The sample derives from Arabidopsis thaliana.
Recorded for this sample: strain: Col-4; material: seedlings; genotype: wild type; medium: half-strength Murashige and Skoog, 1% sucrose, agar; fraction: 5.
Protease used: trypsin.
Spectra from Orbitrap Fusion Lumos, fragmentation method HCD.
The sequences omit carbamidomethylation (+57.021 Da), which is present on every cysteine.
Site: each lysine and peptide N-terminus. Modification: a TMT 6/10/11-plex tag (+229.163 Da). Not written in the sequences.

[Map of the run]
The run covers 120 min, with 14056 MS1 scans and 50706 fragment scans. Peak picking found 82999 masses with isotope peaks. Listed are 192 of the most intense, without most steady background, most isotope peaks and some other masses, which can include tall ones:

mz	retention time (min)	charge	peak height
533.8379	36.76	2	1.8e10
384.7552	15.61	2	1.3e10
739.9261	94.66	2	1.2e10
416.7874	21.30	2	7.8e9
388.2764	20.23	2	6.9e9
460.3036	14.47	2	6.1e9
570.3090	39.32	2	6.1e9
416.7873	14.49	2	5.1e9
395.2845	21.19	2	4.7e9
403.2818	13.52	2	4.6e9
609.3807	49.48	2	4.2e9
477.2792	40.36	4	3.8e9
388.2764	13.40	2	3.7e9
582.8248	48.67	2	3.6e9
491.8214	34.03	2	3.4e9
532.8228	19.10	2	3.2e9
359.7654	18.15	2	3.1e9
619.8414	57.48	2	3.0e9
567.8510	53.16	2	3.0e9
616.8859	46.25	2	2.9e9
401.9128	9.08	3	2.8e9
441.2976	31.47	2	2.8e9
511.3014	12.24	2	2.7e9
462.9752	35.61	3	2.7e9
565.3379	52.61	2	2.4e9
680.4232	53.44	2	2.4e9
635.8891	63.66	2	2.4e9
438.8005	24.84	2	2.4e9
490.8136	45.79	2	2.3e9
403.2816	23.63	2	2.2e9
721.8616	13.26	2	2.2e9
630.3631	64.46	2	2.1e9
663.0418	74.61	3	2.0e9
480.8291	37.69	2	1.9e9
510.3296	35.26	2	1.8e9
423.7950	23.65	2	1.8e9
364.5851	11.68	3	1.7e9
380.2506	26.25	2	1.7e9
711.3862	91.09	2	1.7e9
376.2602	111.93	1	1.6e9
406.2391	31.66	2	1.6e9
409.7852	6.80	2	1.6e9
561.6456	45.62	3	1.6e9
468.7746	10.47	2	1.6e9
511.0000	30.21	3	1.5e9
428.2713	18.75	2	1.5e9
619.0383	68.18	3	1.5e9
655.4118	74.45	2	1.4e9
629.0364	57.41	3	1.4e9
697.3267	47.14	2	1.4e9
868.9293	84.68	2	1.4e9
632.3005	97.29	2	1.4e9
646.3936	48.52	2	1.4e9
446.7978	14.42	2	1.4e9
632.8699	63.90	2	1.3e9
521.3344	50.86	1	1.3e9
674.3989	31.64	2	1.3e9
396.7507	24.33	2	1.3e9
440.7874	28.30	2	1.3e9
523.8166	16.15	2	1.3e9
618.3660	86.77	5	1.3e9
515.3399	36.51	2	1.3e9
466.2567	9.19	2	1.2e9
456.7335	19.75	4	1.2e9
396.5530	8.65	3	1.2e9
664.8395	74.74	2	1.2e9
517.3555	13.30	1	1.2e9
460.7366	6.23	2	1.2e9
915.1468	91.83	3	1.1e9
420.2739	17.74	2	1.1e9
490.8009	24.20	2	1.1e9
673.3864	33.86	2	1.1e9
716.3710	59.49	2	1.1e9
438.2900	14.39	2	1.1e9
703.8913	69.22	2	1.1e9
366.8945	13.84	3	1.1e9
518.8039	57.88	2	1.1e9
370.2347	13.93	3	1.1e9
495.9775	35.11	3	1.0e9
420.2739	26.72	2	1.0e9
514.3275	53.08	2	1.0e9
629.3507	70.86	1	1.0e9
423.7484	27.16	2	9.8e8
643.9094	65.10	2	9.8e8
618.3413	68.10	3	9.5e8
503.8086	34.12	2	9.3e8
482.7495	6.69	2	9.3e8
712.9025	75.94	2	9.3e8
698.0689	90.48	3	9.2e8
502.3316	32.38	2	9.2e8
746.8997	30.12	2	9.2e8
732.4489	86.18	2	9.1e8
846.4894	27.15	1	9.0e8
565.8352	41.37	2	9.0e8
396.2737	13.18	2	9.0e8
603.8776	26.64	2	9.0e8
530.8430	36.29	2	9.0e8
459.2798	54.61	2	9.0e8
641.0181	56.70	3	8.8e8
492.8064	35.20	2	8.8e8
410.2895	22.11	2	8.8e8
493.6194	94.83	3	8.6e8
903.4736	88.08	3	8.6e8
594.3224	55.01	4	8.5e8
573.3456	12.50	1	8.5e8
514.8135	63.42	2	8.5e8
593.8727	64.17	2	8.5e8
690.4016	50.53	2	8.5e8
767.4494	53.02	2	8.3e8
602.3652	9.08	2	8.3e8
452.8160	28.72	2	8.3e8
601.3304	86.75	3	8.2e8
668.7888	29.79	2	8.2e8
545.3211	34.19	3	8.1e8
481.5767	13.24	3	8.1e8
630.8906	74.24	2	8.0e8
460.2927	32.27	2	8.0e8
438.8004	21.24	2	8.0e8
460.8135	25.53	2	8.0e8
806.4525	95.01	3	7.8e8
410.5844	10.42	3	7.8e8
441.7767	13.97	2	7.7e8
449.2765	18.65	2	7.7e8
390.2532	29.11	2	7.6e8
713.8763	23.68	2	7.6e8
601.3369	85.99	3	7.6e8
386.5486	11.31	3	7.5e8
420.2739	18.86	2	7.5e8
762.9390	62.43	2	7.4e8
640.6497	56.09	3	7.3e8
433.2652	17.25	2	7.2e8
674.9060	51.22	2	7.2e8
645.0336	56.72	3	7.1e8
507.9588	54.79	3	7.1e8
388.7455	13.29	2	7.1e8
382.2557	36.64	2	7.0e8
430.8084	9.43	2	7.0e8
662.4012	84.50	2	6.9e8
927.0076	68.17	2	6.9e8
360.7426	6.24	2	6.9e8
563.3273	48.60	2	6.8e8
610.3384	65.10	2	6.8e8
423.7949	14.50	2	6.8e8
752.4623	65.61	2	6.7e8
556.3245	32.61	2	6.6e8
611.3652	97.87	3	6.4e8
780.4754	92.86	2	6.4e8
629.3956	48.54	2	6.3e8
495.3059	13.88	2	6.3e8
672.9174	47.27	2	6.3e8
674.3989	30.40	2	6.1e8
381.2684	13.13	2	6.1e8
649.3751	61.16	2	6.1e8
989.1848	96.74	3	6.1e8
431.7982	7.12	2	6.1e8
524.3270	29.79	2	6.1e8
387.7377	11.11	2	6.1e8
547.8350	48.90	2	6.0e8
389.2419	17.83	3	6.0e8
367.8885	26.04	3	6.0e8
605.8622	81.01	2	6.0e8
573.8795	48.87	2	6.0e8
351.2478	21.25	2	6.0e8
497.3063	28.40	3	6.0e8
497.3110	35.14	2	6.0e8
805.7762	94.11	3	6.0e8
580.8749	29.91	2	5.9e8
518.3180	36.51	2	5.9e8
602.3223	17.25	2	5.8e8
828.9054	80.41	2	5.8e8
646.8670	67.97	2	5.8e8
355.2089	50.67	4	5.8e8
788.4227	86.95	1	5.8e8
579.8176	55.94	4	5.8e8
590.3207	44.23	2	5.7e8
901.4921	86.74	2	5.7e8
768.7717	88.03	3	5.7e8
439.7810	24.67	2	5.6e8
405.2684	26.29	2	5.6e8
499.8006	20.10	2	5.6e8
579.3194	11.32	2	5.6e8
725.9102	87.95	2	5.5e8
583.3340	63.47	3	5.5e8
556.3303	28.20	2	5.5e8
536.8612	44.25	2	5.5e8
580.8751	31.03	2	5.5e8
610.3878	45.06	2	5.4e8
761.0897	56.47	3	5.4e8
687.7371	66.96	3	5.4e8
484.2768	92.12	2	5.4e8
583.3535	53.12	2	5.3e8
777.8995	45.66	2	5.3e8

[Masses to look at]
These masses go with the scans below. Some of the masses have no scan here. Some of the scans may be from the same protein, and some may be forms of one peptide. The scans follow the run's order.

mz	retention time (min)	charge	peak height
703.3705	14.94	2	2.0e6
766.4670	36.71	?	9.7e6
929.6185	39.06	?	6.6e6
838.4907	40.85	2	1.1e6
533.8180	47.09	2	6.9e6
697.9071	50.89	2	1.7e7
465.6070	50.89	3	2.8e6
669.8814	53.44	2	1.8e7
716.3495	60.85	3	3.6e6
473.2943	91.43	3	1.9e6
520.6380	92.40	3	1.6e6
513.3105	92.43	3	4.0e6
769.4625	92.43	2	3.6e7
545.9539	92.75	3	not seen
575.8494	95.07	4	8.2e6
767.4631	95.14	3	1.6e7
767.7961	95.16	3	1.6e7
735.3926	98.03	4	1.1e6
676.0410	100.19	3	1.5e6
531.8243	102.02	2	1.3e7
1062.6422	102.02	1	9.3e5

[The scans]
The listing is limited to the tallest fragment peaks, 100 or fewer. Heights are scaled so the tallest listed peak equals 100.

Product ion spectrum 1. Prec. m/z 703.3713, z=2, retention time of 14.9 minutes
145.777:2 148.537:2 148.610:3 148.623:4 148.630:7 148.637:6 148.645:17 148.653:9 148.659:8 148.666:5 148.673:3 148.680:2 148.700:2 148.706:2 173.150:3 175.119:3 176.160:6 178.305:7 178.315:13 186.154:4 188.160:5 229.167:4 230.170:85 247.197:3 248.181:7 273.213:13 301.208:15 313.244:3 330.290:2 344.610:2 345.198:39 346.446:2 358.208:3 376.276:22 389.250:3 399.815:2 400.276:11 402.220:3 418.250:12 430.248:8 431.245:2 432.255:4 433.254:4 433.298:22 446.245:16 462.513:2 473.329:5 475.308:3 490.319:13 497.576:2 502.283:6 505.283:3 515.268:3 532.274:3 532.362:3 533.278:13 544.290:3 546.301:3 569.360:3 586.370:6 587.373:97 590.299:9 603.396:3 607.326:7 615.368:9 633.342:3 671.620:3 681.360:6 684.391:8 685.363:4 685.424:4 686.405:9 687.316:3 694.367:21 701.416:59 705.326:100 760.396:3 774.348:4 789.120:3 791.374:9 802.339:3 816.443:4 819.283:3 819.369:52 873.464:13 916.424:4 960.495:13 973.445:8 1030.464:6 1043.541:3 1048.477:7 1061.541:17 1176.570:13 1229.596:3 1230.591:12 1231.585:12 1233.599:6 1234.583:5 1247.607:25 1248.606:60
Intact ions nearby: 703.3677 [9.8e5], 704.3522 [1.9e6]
Assigned peaks: 376.28 = y1, 433.30 = y2, 490.32 = y3, 587.37 = y4, 701.42 = y5, 816.44 = y6, 873.46 = y7, 960.50 = y8, 1061.54 = y9, 345.20 = b1, 446.25 = b2, 533.28 = b3, 590.30 = b4, 705.33 = b5, 819.37 = b6, 916.42 = b7, 973.45 = b8, 1030.46 = b9, 569.36 = y4-H2O, 684.39 = y5-NH3, 1043.54 = y9-H2O, 515.27 = b3-H2O, 687.32 = b5-H2O, 802.34 = b6-NH3, 418.25 = a2, 505.28 = a3, 791.37 = a6, 694.37 = precursor-H2O++, 230.17 = intact tag
Candidate sequences:
1. DTSGDNPGGK (confidence 0.99)

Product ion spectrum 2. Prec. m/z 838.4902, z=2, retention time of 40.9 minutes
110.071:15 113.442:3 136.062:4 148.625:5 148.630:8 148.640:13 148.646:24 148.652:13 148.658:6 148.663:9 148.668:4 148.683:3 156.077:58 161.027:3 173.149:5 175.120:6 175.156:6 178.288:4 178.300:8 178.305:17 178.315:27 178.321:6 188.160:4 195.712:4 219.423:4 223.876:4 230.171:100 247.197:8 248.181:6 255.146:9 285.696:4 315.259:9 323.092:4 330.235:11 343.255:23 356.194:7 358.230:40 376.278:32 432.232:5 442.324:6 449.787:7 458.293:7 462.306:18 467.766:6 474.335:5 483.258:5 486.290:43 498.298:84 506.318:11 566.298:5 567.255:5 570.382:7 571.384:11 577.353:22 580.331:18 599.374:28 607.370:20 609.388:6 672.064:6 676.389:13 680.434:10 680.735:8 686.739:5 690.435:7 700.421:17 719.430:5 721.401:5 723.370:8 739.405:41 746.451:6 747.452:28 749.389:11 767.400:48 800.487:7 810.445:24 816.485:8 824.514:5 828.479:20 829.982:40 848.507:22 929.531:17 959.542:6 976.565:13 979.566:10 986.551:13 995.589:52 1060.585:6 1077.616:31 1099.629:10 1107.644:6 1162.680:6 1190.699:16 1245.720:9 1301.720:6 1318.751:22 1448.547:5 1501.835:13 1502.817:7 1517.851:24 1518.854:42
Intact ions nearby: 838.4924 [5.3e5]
Assigned peaks: 376.28 = y1, 577.35 = y3, 690.44 = y4, 747.45 = y5, 848.51 = y6, 976.57 = y7, 1077.62 = y8, 1190.70 = y9, 1318.75 = y10, 358.23 = b1, 486.29 = b2, 599.37 = b3, 700.42 = b4, 828.48 = b5, 929.53 = b6, 986.55 = b7, 1099.63 = b8, 959.54 = y7-NH3, 1060.59 = y8-NH3, 1301.72 = y10-NH3, 330.24 = a1, 458.29 = a2, 571.38 = a3, 800.49 = a5, 829.98 = precursor-NH3++, 230.17 = intact tag
Candidate sequences:
1. QQLTQTGLNSK (confidence 0.99)

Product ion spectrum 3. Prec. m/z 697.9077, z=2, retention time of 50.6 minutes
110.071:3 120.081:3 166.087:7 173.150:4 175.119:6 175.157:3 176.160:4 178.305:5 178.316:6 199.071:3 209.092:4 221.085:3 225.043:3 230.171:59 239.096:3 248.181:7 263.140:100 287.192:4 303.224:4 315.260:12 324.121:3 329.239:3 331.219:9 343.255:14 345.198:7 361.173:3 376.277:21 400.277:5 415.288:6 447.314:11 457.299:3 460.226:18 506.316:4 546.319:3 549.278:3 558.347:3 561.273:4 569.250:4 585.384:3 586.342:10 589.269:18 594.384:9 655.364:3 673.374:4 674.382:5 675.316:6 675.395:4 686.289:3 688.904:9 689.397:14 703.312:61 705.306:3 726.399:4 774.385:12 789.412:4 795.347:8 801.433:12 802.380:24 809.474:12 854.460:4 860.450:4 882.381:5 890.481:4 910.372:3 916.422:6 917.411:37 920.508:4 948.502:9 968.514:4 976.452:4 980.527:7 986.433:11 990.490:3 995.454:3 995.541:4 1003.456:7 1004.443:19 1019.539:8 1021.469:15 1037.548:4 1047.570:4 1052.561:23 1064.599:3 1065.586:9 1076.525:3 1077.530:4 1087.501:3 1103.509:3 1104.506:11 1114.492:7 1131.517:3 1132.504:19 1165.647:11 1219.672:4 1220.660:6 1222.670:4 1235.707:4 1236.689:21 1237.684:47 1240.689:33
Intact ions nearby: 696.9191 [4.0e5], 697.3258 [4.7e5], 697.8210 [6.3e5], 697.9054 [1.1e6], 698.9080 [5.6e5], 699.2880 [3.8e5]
Assigned peaks: 376.28 = y1, 447.31 = y2, 594.38 = y3, 809.47 = y5, 995.54 = y7, 1052.56 = y8, 343.26 = b1, 400.28 = b2, 457.30 = b3, 586.34 = b4, 673.37 = b5, 801.43 = b6, 948.50 = b7, 1019.54 = b8, 920.51 = y6-H2O, 655.36 = b5-H2O, 315.26 = a1, 558.35 = a4, 688.90 = precursor-H2O++, 689.40 = precursor-NH3++, 120.08 = imm. F, 230.17 = intact tag
Candidate sequences:
1. LGGESQFAK (confidence 0.99)

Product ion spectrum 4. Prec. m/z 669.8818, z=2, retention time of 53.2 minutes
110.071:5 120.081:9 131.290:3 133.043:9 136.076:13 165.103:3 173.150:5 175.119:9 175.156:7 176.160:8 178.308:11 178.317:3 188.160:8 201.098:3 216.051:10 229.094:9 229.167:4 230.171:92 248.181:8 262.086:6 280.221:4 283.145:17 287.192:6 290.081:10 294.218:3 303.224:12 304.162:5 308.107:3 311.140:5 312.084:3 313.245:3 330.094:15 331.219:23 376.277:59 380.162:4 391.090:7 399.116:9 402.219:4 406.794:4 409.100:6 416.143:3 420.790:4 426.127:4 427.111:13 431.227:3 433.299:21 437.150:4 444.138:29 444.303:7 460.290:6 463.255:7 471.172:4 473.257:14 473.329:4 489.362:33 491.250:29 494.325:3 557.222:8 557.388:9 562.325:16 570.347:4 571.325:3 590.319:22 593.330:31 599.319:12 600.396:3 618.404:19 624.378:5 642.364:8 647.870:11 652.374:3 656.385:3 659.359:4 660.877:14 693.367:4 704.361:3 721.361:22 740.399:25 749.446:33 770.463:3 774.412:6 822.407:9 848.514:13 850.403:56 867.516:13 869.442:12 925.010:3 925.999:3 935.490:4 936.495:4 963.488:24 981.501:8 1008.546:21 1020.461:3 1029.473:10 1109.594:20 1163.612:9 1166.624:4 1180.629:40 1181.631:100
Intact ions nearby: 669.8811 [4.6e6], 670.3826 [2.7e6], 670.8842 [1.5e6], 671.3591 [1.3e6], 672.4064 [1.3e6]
Assigned peaks: 376.28 = y1, 489.36 = y2, 618.40 = y3, 749.45 = y4, 848.51 = y5, 1008.55 = y6, 331.22 = b1, 491.25 = b2, 590.32 = b3, 721.36 = b4, 850.40 = b5, 963.49 = b6, 600.40 = y3-H2O, 303.22 = a1, 463.26 = a2, 562.33 = a3, 693.37 = a4, 822.41 = a5, 935.49 = a6, 660.88 = precursor-H2O++, 133.04 = imm. C(cam), 230.17 = intact tag, 936.50 = a6 13C
Candidate sequences:
1. TCVMEIK (confidence 0.99)

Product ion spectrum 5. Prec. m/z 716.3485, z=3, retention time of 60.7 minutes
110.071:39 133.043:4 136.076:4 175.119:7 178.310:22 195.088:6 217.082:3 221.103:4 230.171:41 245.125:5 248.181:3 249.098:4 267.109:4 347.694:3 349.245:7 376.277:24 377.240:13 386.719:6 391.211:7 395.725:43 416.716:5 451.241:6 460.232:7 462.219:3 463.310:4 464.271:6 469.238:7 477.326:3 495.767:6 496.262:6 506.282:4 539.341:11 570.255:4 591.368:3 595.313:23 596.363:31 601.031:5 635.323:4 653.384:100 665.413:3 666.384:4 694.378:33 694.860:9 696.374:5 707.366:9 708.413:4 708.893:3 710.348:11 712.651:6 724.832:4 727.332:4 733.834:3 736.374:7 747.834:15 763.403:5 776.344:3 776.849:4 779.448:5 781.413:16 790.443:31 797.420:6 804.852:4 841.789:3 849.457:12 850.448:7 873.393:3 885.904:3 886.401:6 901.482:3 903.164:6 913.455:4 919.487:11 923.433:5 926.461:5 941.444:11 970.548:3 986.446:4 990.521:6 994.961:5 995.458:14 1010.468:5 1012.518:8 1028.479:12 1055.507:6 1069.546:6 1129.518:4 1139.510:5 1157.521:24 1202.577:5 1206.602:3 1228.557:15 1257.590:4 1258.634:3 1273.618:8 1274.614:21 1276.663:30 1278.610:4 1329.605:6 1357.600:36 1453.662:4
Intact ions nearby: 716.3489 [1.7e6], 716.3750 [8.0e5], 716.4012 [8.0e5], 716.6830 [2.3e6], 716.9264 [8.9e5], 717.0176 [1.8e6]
Assigned peaks: 376.28 = y1, 539.34 = y2, 596.36 = y3, 653.38 = y4, 790.44 = y5, 395.73 = y5++, 919.49 = y6, 990.52 = y7, 495.77 = y7++, 1206.60 = y9, 1453.66 = y11, 727.33 = y11++, 885.90 = y14++, 377.24 = b1, 464.27 = b2, 595.31 = b3, 694.38 = b4, 781.41 = b5, 941.44 = b6, 1028.48 = b7, 1157.52 = b8, 1228.56 = b9, 1357.60 = b10, 747.83 = b11++, 776.34 = b12++, 804.85 = b13++, 901.48 = y6-H2O, 451.24 = y6-H2O++, 763.40 = b5-H2O, 923.43 = b6-H2O, 1010.47 = b7-H2O, 1139.51 = b8-H2O, 349.25 = a1, 666.38 = a4, 913.46 = a6, 1129.52 = a8, 1329.61 = a10, 710.35 = precursor-H2O+++, 195.09 = HG internal, 217.08 = SE internal, 249.10 = EH-H2O internal, 267.11 = EH internal, 110.07 = imm. H, 133.04 = imm. C(cam), 136.08 = imm. Y, 230.17 = intact tag, 776.85 = b12++ 13C, 886.40 = y14++ 13C
Candidate sequences:
1. FSMVSCSEAEHGGYK (confidence 0.99)
Further peaks fit a co-eluting peptide: FEETLYGTSR (2+, m/z 716.37): 175.12 = y1, 506.28 = b2, 635.32 = b3, 696.37 = y6, 736.37 = b4, 797.42 = y7, 849.46 = b5, 926.46 = y8, 1012.52 = b6, 1055.51 = y9, 1069.55 = b7

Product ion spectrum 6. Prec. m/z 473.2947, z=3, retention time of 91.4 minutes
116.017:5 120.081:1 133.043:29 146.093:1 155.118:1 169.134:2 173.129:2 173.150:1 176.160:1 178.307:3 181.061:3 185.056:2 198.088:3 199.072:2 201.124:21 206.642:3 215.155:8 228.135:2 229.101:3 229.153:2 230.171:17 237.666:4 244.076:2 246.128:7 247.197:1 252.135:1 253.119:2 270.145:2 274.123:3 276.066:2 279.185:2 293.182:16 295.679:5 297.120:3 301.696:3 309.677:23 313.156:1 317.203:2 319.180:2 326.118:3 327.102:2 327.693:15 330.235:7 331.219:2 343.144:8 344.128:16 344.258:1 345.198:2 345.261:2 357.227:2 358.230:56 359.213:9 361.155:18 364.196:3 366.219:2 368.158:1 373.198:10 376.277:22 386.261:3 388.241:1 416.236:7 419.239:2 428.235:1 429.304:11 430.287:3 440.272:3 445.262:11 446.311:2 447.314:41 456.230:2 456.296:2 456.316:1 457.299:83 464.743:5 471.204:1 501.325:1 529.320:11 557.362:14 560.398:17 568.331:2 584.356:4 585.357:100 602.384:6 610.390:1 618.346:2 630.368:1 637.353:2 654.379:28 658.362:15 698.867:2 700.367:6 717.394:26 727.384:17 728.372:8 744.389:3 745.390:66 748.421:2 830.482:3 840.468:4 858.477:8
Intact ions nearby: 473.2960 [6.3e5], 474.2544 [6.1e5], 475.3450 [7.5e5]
Assigned peaks: 376.28 = y1, 447.31 = y2, 560.40 = y3, 345.20 = b1, 416.24 = b2, 529.32 = b3, 658.36 = b4, 745.39 = b5, 858.48 = b6, 429.30 = y2-H2O, 430.29 = y2-NH3, 727.38 = b5-H2O, 840.47 = b6-H2O, 317.20 = a1, 388.24 = a2, 501.33 = a3, 630.37 = a4, 830.48 = a6, 230.17 = intact tag
Candidate sequences:
1. DALESLLAK (confidence 0.99)

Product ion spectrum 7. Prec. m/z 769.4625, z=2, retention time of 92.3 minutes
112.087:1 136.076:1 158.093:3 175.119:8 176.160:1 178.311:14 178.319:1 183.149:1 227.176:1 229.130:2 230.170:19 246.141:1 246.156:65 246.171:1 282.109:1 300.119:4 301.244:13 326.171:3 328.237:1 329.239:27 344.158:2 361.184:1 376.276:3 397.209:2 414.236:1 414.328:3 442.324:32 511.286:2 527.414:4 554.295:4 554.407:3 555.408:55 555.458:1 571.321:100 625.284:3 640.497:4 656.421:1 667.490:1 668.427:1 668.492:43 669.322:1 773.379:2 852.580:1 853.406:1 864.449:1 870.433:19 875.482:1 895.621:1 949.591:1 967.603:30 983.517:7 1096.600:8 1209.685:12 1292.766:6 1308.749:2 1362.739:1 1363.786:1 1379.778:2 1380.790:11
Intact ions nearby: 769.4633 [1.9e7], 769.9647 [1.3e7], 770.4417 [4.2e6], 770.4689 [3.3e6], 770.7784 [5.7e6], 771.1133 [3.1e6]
Assigned peaks: 175.12 = y1, 246.16 = y2, 361.18 = y3, 571.32 = y5, 773.38 = y7, 870.43 = y8, 983.52 = y9, 1096.60 = y10, 1209.69 = y11, 329.24 = b1, 442.32 = b2, 555.41 = b3, 668.49 = b4, 852.58 = b6, 967.60 = b7, 1292.77 = b10, 158.09 = y1-NH3, 229.13 = y2-NH3, 344.16 = y3-NH3, 554.30 = y5-NH3, 669.32 = y6-NH3, 853.41 = y8-NH3, 949.59 = b7-H2O, 301.24 = a1, 414.33 = a2, 527.41 = a3, 640.50 = a4, 227.18 = LL internal, 282.11 = PSD-H2O internal, 300.12 = PSD internal, 326.17 = DPL internal, 397.21 = PLDA internal, 625.28 = PSDPLD internal, 112.09 = imm. R-NH3, 230.17 = intact tag
Candidate sequences:
1. VLLLPSDPLDAR (confidence 0.99)

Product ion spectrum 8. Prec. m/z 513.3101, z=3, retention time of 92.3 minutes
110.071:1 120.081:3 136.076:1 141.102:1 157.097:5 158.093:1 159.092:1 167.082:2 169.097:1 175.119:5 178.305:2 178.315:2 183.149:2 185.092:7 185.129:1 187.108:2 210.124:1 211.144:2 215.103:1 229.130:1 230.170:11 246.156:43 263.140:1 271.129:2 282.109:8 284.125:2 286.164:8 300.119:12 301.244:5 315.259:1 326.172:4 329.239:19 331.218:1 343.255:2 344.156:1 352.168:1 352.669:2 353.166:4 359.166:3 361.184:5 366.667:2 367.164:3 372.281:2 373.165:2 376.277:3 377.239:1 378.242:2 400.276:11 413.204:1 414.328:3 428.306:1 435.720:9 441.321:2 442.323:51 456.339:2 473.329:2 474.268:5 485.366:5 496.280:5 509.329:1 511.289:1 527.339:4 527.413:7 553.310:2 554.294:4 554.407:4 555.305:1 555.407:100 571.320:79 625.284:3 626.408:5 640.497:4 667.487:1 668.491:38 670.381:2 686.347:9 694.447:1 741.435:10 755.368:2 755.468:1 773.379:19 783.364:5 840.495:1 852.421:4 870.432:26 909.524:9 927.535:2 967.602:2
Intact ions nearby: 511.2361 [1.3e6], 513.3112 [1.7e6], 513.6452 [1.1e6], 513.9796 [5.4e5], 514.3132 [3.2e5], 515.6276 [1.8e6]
The same neutral mass as scan 7, in a different charge state and at about the same time. Recurring here: that scan's b4, b7, y1, y2, y3, y5, y7 and y8.
Assigned peaks: 175.12 = y1, 246.16 = y2, 361.18 = y3, 474.27 = y4, 571.32 = y5, 286.16 = y5++, 686.35 = y6, 773.38 = y7, 870.43 = y8, 435.72 = y8++, 329.24 = b1, 442.32 = b2, 555.41 = b3, 668.49 = b4, 967.60 = b7, 158.09 = y1-NH3, 229.13 = y2-NH3, 344.16 = y3-NH3, 553.31 = y5-H2O, 554.29 = y5-NH3, 755.37 = y7-H2O, 852.42 = y8-H2O, 301.24 = a1, 414.33 = a2, 527.41 = a3, 640.50 = a4, 157.10 = PS-CO internal, 167.08 = PS-H2O internal, 183.15 = LP-CO internal, 185.09 = PS internal, 211.14 = LP internal, 282.11 = PSD-H2O internal, 300.12 = PSD internal, 326.17 = DPL internal, 413.20 = LPSD internal, 625.28 = PSDPLD internal, 230.17 = intact tag
Candidate sequences:
1. VLLLPSDPLDAR (confidence 0.99)

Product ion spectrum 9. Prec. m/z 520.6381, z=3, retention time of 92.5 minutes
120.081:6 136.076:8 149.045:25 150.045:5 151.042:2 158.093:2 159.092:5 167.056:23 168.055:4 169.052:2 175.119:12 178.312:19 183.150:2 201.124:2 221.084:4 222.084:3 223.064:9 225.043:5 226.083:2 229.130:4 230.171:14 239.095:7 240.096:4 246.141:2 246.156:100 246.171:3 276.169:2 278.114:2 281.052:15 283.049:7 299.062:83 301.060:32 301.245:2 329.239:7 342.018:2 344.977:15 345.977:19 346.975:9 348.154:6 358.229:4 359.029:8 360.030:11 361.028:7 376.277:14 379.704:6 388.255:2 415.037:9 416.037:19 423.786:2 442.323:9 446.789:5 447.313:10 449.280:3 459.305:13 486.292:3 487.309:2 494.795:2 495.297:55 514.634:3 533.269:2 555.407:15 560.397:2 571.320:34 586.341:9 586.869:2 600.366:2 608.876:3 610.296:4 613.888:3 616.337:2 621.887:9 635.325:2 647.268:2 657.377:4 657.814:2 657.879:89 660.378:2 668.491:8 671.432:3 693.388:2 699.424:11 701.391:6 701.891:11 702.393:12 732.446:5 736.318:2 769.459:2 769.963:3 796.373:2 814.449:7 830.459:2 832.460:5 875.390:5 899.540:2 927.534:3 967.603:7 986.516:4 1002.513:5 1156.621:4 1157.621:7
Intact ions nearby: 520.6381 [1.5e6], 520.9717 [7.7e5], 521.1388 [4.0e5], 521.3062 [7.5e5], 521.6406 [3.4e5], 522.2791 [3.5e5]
Relative to scan 7, the neutral mass is about 21.98 Da heavier. The peaks in common include that scan's b1, b2, b3, b4, y1, y2 and y5.
Assigned peaks: 175.12 = y1, 246.16 = y2, 571.32 = y5, 616.34 = y11++, 329.24 = b1, 442.32 = b2, 555.41 = b3, 668.49 = b4, 158.09 = y1-NH3, 229.13 = y2-NH3, 875.39 = y8-NH3, 301.25 = a1, 514.63 = precursor-H2O+++, 348.15 = D(na)PL internal, 647.27 = PSD(na)PLD internal, 230.17 = intact tag
Candidate sequences:
1. VLLLPSDPLDAR with a sodium ion in place of a proton (+21.982 Da); the site is not settled (confidence 0.90)

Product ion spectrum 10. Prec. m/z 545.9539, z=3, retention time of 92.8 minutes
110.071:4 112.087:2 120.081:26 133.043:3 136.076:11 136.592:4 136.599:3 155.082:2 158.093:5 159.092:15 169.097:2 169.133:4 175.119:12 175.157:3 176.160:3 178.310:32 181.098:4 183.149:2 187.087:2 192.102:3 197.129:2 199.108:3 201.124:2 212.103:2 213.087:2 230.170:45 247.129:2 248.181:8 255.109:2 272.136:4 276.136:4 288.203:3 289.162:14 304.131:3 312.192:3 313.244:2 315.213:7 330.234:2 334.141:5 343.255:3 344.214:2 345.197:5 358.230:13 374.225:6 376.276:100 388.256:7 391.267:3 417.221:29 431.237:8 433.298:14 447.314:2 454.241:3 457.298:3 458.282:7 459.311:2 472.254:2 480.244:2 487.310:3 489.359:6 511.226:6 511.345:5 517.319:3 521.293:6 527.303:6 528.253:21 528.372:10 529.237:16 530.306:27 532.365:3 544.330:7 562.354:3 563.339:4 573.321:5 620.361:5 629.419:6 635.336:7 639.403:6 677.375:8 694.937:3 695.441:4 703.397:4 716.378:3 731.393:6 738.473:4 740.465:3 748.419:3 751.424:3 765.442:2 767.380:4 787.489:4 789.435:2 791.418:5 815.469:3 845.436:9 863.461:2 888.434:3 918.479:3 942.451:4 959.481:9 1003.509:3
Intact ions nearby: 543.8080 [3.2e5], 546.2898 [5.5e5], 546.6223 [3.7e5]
Assigned peaks: 175.12 = y1, 417.22 = y4, 530.31 = y5, 677.38 = y6, 791.42 = y7, 345.20 = b1, 458.28 = b2, 731.39 = b4, 845.44 = b5, 959.48 = b6, 158.09 = y1-NH3, 888.43 = y8-NH3, 527.30 = b3-H2O, 942.45 = b6-NH3, 517.32 = a3, 703.40 = a4, 112.09 = imm. R-NH3, 120.08 = imm. F, 159.09 = imm. W, 230.17 = intact tag
Candidate sequences:
1. DLSWNNFLGNAR (confidence 0.90)
2. DLSWNNFLGANR (confidence 0.05)

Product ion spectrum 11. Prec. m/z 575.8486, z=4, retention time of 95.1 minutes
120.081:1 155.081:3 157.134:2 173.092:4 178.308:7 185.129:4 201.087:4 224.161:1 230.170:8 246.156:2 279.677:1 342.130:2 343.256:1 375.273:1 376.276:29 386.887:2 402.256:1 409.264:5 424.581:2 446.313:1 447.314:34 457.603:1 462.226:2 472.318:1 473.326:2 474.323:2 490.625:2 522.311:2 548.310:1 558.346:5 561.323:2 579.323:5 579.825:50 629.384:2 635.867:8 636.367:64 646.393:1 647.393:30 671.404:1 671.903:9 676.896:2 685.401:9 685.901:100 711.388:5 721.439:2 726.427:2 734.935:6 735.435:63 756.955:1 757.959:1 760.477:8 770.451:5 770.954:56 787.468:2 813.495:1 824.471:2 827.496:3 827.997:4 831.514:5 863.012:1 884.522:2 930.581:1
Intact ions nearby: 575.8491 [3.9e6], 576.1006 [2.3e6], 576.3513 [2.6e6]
Assigned peaks: 376.28 = y1, 447.31 = y2, 224.16 = y2++, 647.39 = y4, 760.48 = y5, 831.51 = y6, 930.58 = y7, 629.38 = y10++, 409.26 = b3++, 522.31 = b5++, 579.83 = b6++, 636.37 = b7++, 685.90 = b8++, 735.44 = b9++, 770.95 = b10++, 827.50 = b11++, 863.01 = b12++, 558.35 = y3-H2O, 279.68 = y3-H2O++, 676.90 = b8-H2O++, 726.43 = b9-H2O++, 157.13 = AL-CO internal, 173.09 = AE-CO internal, 185.13 = AL internal, 201.09 = AE internal, 342.13 = PED internal, 230.17 = intact tag, 828.00 = b11++ 13C
Candidate sequences:
1. TEKPEDLVVALAEAK (confidence 0.99)

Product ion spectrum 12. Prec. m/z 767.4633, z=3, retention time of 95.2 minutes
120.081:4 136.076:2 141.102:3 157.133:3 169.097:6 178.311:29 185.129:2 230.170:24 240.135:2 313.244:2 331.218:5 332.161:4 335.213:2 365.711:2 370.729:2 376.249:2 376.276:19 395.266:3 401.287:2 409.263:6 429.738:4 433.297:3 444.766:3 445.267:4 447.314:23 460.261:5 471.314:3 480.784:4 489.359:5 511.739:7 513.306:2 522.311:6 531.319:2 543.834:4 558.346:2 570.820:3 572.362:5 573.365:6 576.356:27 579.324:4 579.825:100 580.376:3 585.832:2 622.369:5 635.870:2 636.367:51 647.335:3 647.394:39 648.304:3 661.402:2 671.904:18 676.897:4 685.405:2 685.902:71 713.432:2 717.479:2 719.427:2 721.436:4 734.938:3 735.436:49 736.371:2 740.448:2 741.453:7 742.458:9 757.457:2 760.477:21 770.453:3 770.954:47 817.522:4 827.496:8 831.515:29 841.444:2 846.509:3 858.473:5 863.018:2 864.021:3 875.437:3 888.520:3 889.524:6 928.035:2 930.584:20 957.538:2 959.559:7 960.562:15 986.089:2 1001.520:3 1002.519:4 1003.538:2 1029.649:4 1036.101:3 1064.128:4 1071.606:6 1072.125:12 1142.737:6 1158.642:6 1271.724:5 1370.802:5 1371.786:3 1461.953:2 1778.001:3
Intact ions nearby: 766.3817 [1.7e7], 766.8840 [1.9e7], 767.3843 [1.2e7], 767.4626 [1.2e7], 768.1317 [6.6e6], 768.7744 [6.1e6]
Same neutral mass as scan 11, in a different charge state and at about the same time. Recurring here: scan 11's b11++, b12++, y1, y2, y4, y5, y6 and y7.
Assigned peaks: 376.28 = y1, 447.31 = y2, 576.36 = y3, 647.39 = y4, 760.48 = y5, 831.52 = y6, 930.58 = y7, 1029.65 = y8, 1142.74 = y9, 331.22 = b1, 460.26 = b2, 817.52 = b3, 409.26 = b3++, 522.31 = b5++, 1158.64 = b6, 579.83 = b6++, 1271.72 = b7, 636.37 = b7++, 1370.80 = b8, 685.90 = b8++, 735.44 = b9++, 770.95 = b10++, 827.50 = b11++, 863.02 = b12++, 558.35 = y3-H2O, 513.31 = b5-H2O++, 570.82 = b6-H2O++, 676.90 = b8-H2O++, 157.13 = AL-CO internal, 185.13 = AL internal, 230.17 = intact tag
Candidate sequences:
1. TEKPEDLVVALAEAK (confidence 0.99)

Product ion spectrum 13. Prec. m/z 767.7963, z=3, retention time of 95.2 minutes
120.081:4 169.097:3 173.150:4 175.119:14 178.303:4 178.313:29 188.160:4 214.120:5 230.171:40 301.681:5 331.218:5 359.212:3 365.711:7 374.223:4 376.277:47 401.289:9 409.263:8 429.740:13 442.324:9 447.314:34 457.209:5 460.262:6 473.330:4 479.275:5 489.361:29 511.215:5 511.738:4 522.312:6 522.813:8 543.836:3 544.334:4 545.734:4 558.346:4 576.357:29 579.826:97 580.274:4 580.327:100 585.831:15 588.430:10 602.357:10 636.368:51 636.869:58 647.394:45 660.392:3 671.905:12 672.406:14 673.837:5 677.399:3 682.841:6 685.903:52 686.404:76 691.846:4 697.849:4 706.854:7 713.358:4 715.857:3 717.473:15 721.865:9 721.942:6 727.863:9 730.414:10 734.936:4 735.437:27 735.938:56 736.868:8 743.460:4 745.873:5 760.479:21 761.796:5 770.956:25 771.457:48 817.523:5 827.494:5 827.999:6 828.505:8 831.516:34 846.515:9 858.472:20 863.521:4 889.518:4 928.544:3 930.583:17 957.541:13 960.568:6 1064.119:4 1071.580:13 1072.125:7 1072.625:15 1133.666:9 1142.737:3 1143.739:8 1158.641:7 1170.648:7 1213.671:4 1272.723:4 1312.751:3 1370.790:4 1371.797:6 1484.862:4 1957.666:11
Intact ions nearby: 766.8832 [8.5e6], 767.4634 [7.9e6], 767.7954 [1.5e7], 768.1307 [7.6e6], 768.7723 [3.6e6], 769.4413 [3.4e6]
Assigned peaks: 376.28 = y1, 447.31 = y2, 576.36 = y3, 647.39 = y4, 760.48 = y5, 831.52 = y6, 930.58 = y7, 1142.74 = y9, 331.22 = b1, 460.26 = b2, 817.52 = b3, 409.26 = b3++, 522.31 = b5++, 1158.64 = b6, 579.83 = b6++, 636.37 = b7++, 1370.79 = b8, 685.90 = b8++, 735.44 = b9++, 770.96 = b10++, 827.49 = b11++, 558.35 = y3-H2O, 230.17 = intact tag, 522.81 = b5++ 13C, 580.33 = b6++ 13C, 636.87 = b7++ 13C, 686.40 = b8++ 13C, 735.94 = b9++ 13C, 771.46 = b10++ 13C, 828.00 = b11++ 13C, 828.51 = b11++ 13C2, 1143.74 = y9 13C, 1371.80 = b8 13C
Candidate sequences:
1. TEKPEDLVVALAEAK with an M+1 precursor (confidence 0.99)

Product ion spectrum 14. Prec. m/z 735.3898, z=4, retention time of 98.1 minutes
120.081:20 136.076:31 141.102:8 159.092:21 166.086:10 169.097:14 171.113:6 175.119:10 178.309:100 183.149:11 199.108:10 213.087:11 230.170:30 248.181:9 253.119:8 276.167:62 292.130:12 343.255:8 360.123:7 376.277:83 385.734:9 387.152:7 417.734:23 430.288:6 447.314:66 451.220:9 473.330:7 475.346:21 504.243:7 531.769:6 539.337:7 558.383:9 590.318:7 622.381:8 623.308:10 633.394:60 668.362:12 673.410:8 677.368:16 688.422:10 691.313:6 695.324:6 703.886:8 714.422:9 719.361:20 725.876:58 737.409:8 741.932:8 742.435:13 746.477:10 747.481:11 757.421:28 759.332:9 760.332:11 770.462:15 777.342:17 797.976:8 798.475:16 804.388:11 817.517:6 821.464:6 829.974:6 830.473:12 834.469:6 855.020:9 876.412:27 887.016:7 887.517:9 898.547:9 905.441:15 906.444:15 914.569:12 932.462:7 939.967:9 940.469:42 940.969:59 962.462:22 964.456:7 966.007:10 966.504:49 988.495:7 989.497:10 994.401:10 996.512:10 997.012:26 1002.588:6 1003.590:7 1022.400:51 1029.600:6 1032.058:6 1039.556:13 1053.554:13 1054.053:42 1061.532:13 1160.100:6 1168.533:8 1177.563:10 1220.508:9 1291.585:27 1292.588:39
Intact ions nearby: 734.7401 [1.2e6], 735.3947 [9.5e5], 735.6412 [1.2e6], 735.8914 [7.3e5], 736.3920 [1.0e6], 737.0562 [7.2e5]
Assigned peaks: 376.28 = y1, 475.35 = y2, 622.38 = y3, 737.41 = y4, 834.47 = y5, 417.73 = y5++, 829.97 = y12++, 504.24 = b2, 777.34 = b5, 876.41 = b6, 939.97 = b14++, 996.51 = b15++, 558.38 = y3-CH4SO, 673.41 = y4-CH4SO, 770.46 = y5-CH4SO, 385.73 = y5-CH4SO++, 797.98 = y12-CH4SO++, 821.46 = y12-NH3++, 759.33 = b5-H2O, 136.08 = imm. Y, 230.17 = intact tag
Candidate sequences:
1. NCGESVYQLIVDRDILPDM(ox)VK (confidence 0.99)

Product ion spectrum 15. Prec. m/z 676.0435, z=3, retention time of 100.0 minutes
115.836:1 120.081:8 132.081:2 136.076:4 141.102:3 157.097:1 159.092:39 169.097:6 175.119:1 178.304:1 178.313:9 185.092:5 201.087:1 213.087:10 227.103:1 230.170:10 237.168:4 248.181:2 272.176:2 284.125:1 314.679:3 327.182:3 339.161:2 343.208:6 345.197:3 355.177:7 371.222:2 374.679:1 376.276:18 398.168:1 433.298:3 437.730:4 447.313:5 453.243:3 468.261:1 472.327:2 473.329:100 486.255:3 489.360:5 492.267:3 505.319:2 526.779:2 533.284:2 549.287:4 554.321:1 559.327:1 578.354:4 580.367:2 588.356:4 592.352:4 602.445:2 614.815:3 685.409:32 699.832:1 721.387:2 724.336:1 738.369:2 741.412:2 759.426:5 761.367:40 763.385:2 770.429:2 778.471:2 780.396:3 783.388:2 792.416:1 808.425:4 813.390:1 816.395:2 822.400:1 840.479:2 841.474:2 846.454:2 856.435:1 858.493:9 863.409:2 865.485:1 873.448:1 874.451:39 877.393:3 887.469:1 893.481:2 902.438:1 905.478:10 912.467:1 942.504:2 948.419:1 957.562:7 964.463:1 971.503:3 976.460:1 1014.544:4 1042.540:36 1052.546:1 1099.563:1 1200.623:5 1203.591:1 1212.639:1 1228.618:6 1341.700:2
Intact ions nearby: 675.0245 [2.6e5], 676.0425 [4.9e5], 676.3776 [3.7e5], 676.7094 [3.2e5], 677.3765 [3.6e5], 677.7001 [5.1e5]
Assigned peaks: 376.28 = y1, 473.33 = y2, 237.17 = y2++, 588.36 = y3, 685.41 = y4, 343.21 = y4++, 345.20 = b1, 492.27 = b2, 549.29 = b3, 761.37 = b5, 874.45 = b6, 971.50 = b7, 1042.54 = b8, 1228.62 = b9, 1341.70 = b10, 856.44 = b6-H2O, 846.45 = a6, 1014.54 = a8, 1200.62 = a9, 141.10 = PA-CO internal, 169.10 = PA internal, 185.09 = PD-CO internal, 213.09 = PD internal, 355.18 = PAW internal, 468.26 = LPAW internal, 120.08 = imm. F, 159.09 = imm. W, 230.17 = intact tag
Candidate sequences:
1. DFGPDLPAWIPDPK (confidence 0.99)

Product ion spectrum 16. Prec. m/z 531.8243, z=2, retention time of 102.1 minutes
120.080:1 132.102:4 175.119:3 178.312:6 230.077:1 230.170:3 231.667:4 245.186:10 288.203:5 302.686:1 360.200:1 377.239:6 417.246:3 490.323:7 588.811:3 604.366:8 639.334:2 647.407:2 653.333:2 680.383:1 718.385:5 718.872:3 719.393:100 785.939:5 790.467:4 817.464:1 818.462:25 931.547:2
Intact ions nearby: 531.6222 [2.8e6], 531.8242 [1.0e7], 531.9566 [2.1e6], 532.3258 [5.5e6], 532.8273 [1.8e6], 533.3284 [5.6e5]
Assigned peaks: 132.10 = y1, 245.19 = y2, 377.24 = b1, 490.32 = b2, 604.37 = b3, 719.39 = b4, 818.46 = b5, 931.55 = b6, 790.47 = a5, 230.08 = ND internal, 120.08 = imm. F, 230.17 = intact tag
Candidate sequences:
1. FINDVLL (confidence 0.99)

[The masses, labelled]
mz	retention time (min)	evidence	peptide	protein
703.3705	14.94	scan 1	DTSGDNPGGK	AAE17
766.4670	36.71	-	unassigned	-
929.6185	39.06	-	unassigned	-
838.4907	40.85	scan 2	QQLTQTGLNSK	AAE17
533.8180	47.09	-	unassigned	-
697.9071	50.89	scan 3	LGGESQFAK	Maf-like protein (A0A1P8BDL4)
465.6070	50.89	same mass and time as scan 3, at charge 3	LGGESQFAK	Maf-like protein (A0A1P8BDL4)
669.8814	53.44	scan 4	TCVMEIK	APG3
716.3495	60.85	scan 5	FSMVSCSEAEHGGYK	APG3
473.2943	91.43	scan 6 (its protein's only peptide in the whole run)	DALESLLAK	At3g57050 (rests on one peptide)
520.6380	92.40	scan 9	VLLLPSDPLDAR with a sodium ion in place of a proton (+21.982 Da); the site is not settled	APG3
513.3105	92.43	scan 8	VLLLPSDPLDAR	APG3
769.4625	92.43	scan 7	VLLLPSDPLDAR	APG3
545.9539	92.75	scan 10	DLSWNNFLGNAR	AAE17
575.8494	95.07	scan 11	TEKPEDLVVALAEAK	Maf-like protein (A0A1P8BDL4)
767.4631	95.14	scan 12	TEKPEDLVVALAEAK	Maf-like protein (A0A1P8BDL4)
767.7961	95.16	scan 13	TEKPEDLVVALAEAK with an M+1 precursor	Maf-like protein (A0A1P8BDL4)
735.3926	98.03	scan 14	NCGESVYQLIVDRDILPDM(ox)VK	TOL3
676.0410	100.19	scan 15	DFGPDLPAWIPDPK	AAE17
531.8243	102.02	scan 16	FINDVLL	Maf-like protein (A0A1P8BDL4)
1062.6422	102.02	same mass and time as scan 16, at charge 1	FINDVLL	Maf-like protein (A0A1P8BDL4)

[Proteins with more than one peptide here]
- Scans 1, 2, 10 and 15: 4 peptides of Probable acyl-activating enzyme 17, peroxisomal (AAE17, F4KBF3). These scans cover residues 72-85, 152-161, 323-334 and 710-720 of its 721 residues.
- Scans 3, 11, 12, 13 and 16: 3 peptides of Maf-like protein (At5g66550, A0A1P8BDL4). These scans cover residues 77-91, 99-107 and 232-238 of its 238 residues.
- Scans 4, 5, 7, 8 and 9: 3 peptides of Peptide chain release factor APG3, chloroplastic (APG3, Q8RX79). These scans cover residues 154-165 and 202-223 of its 422 residues.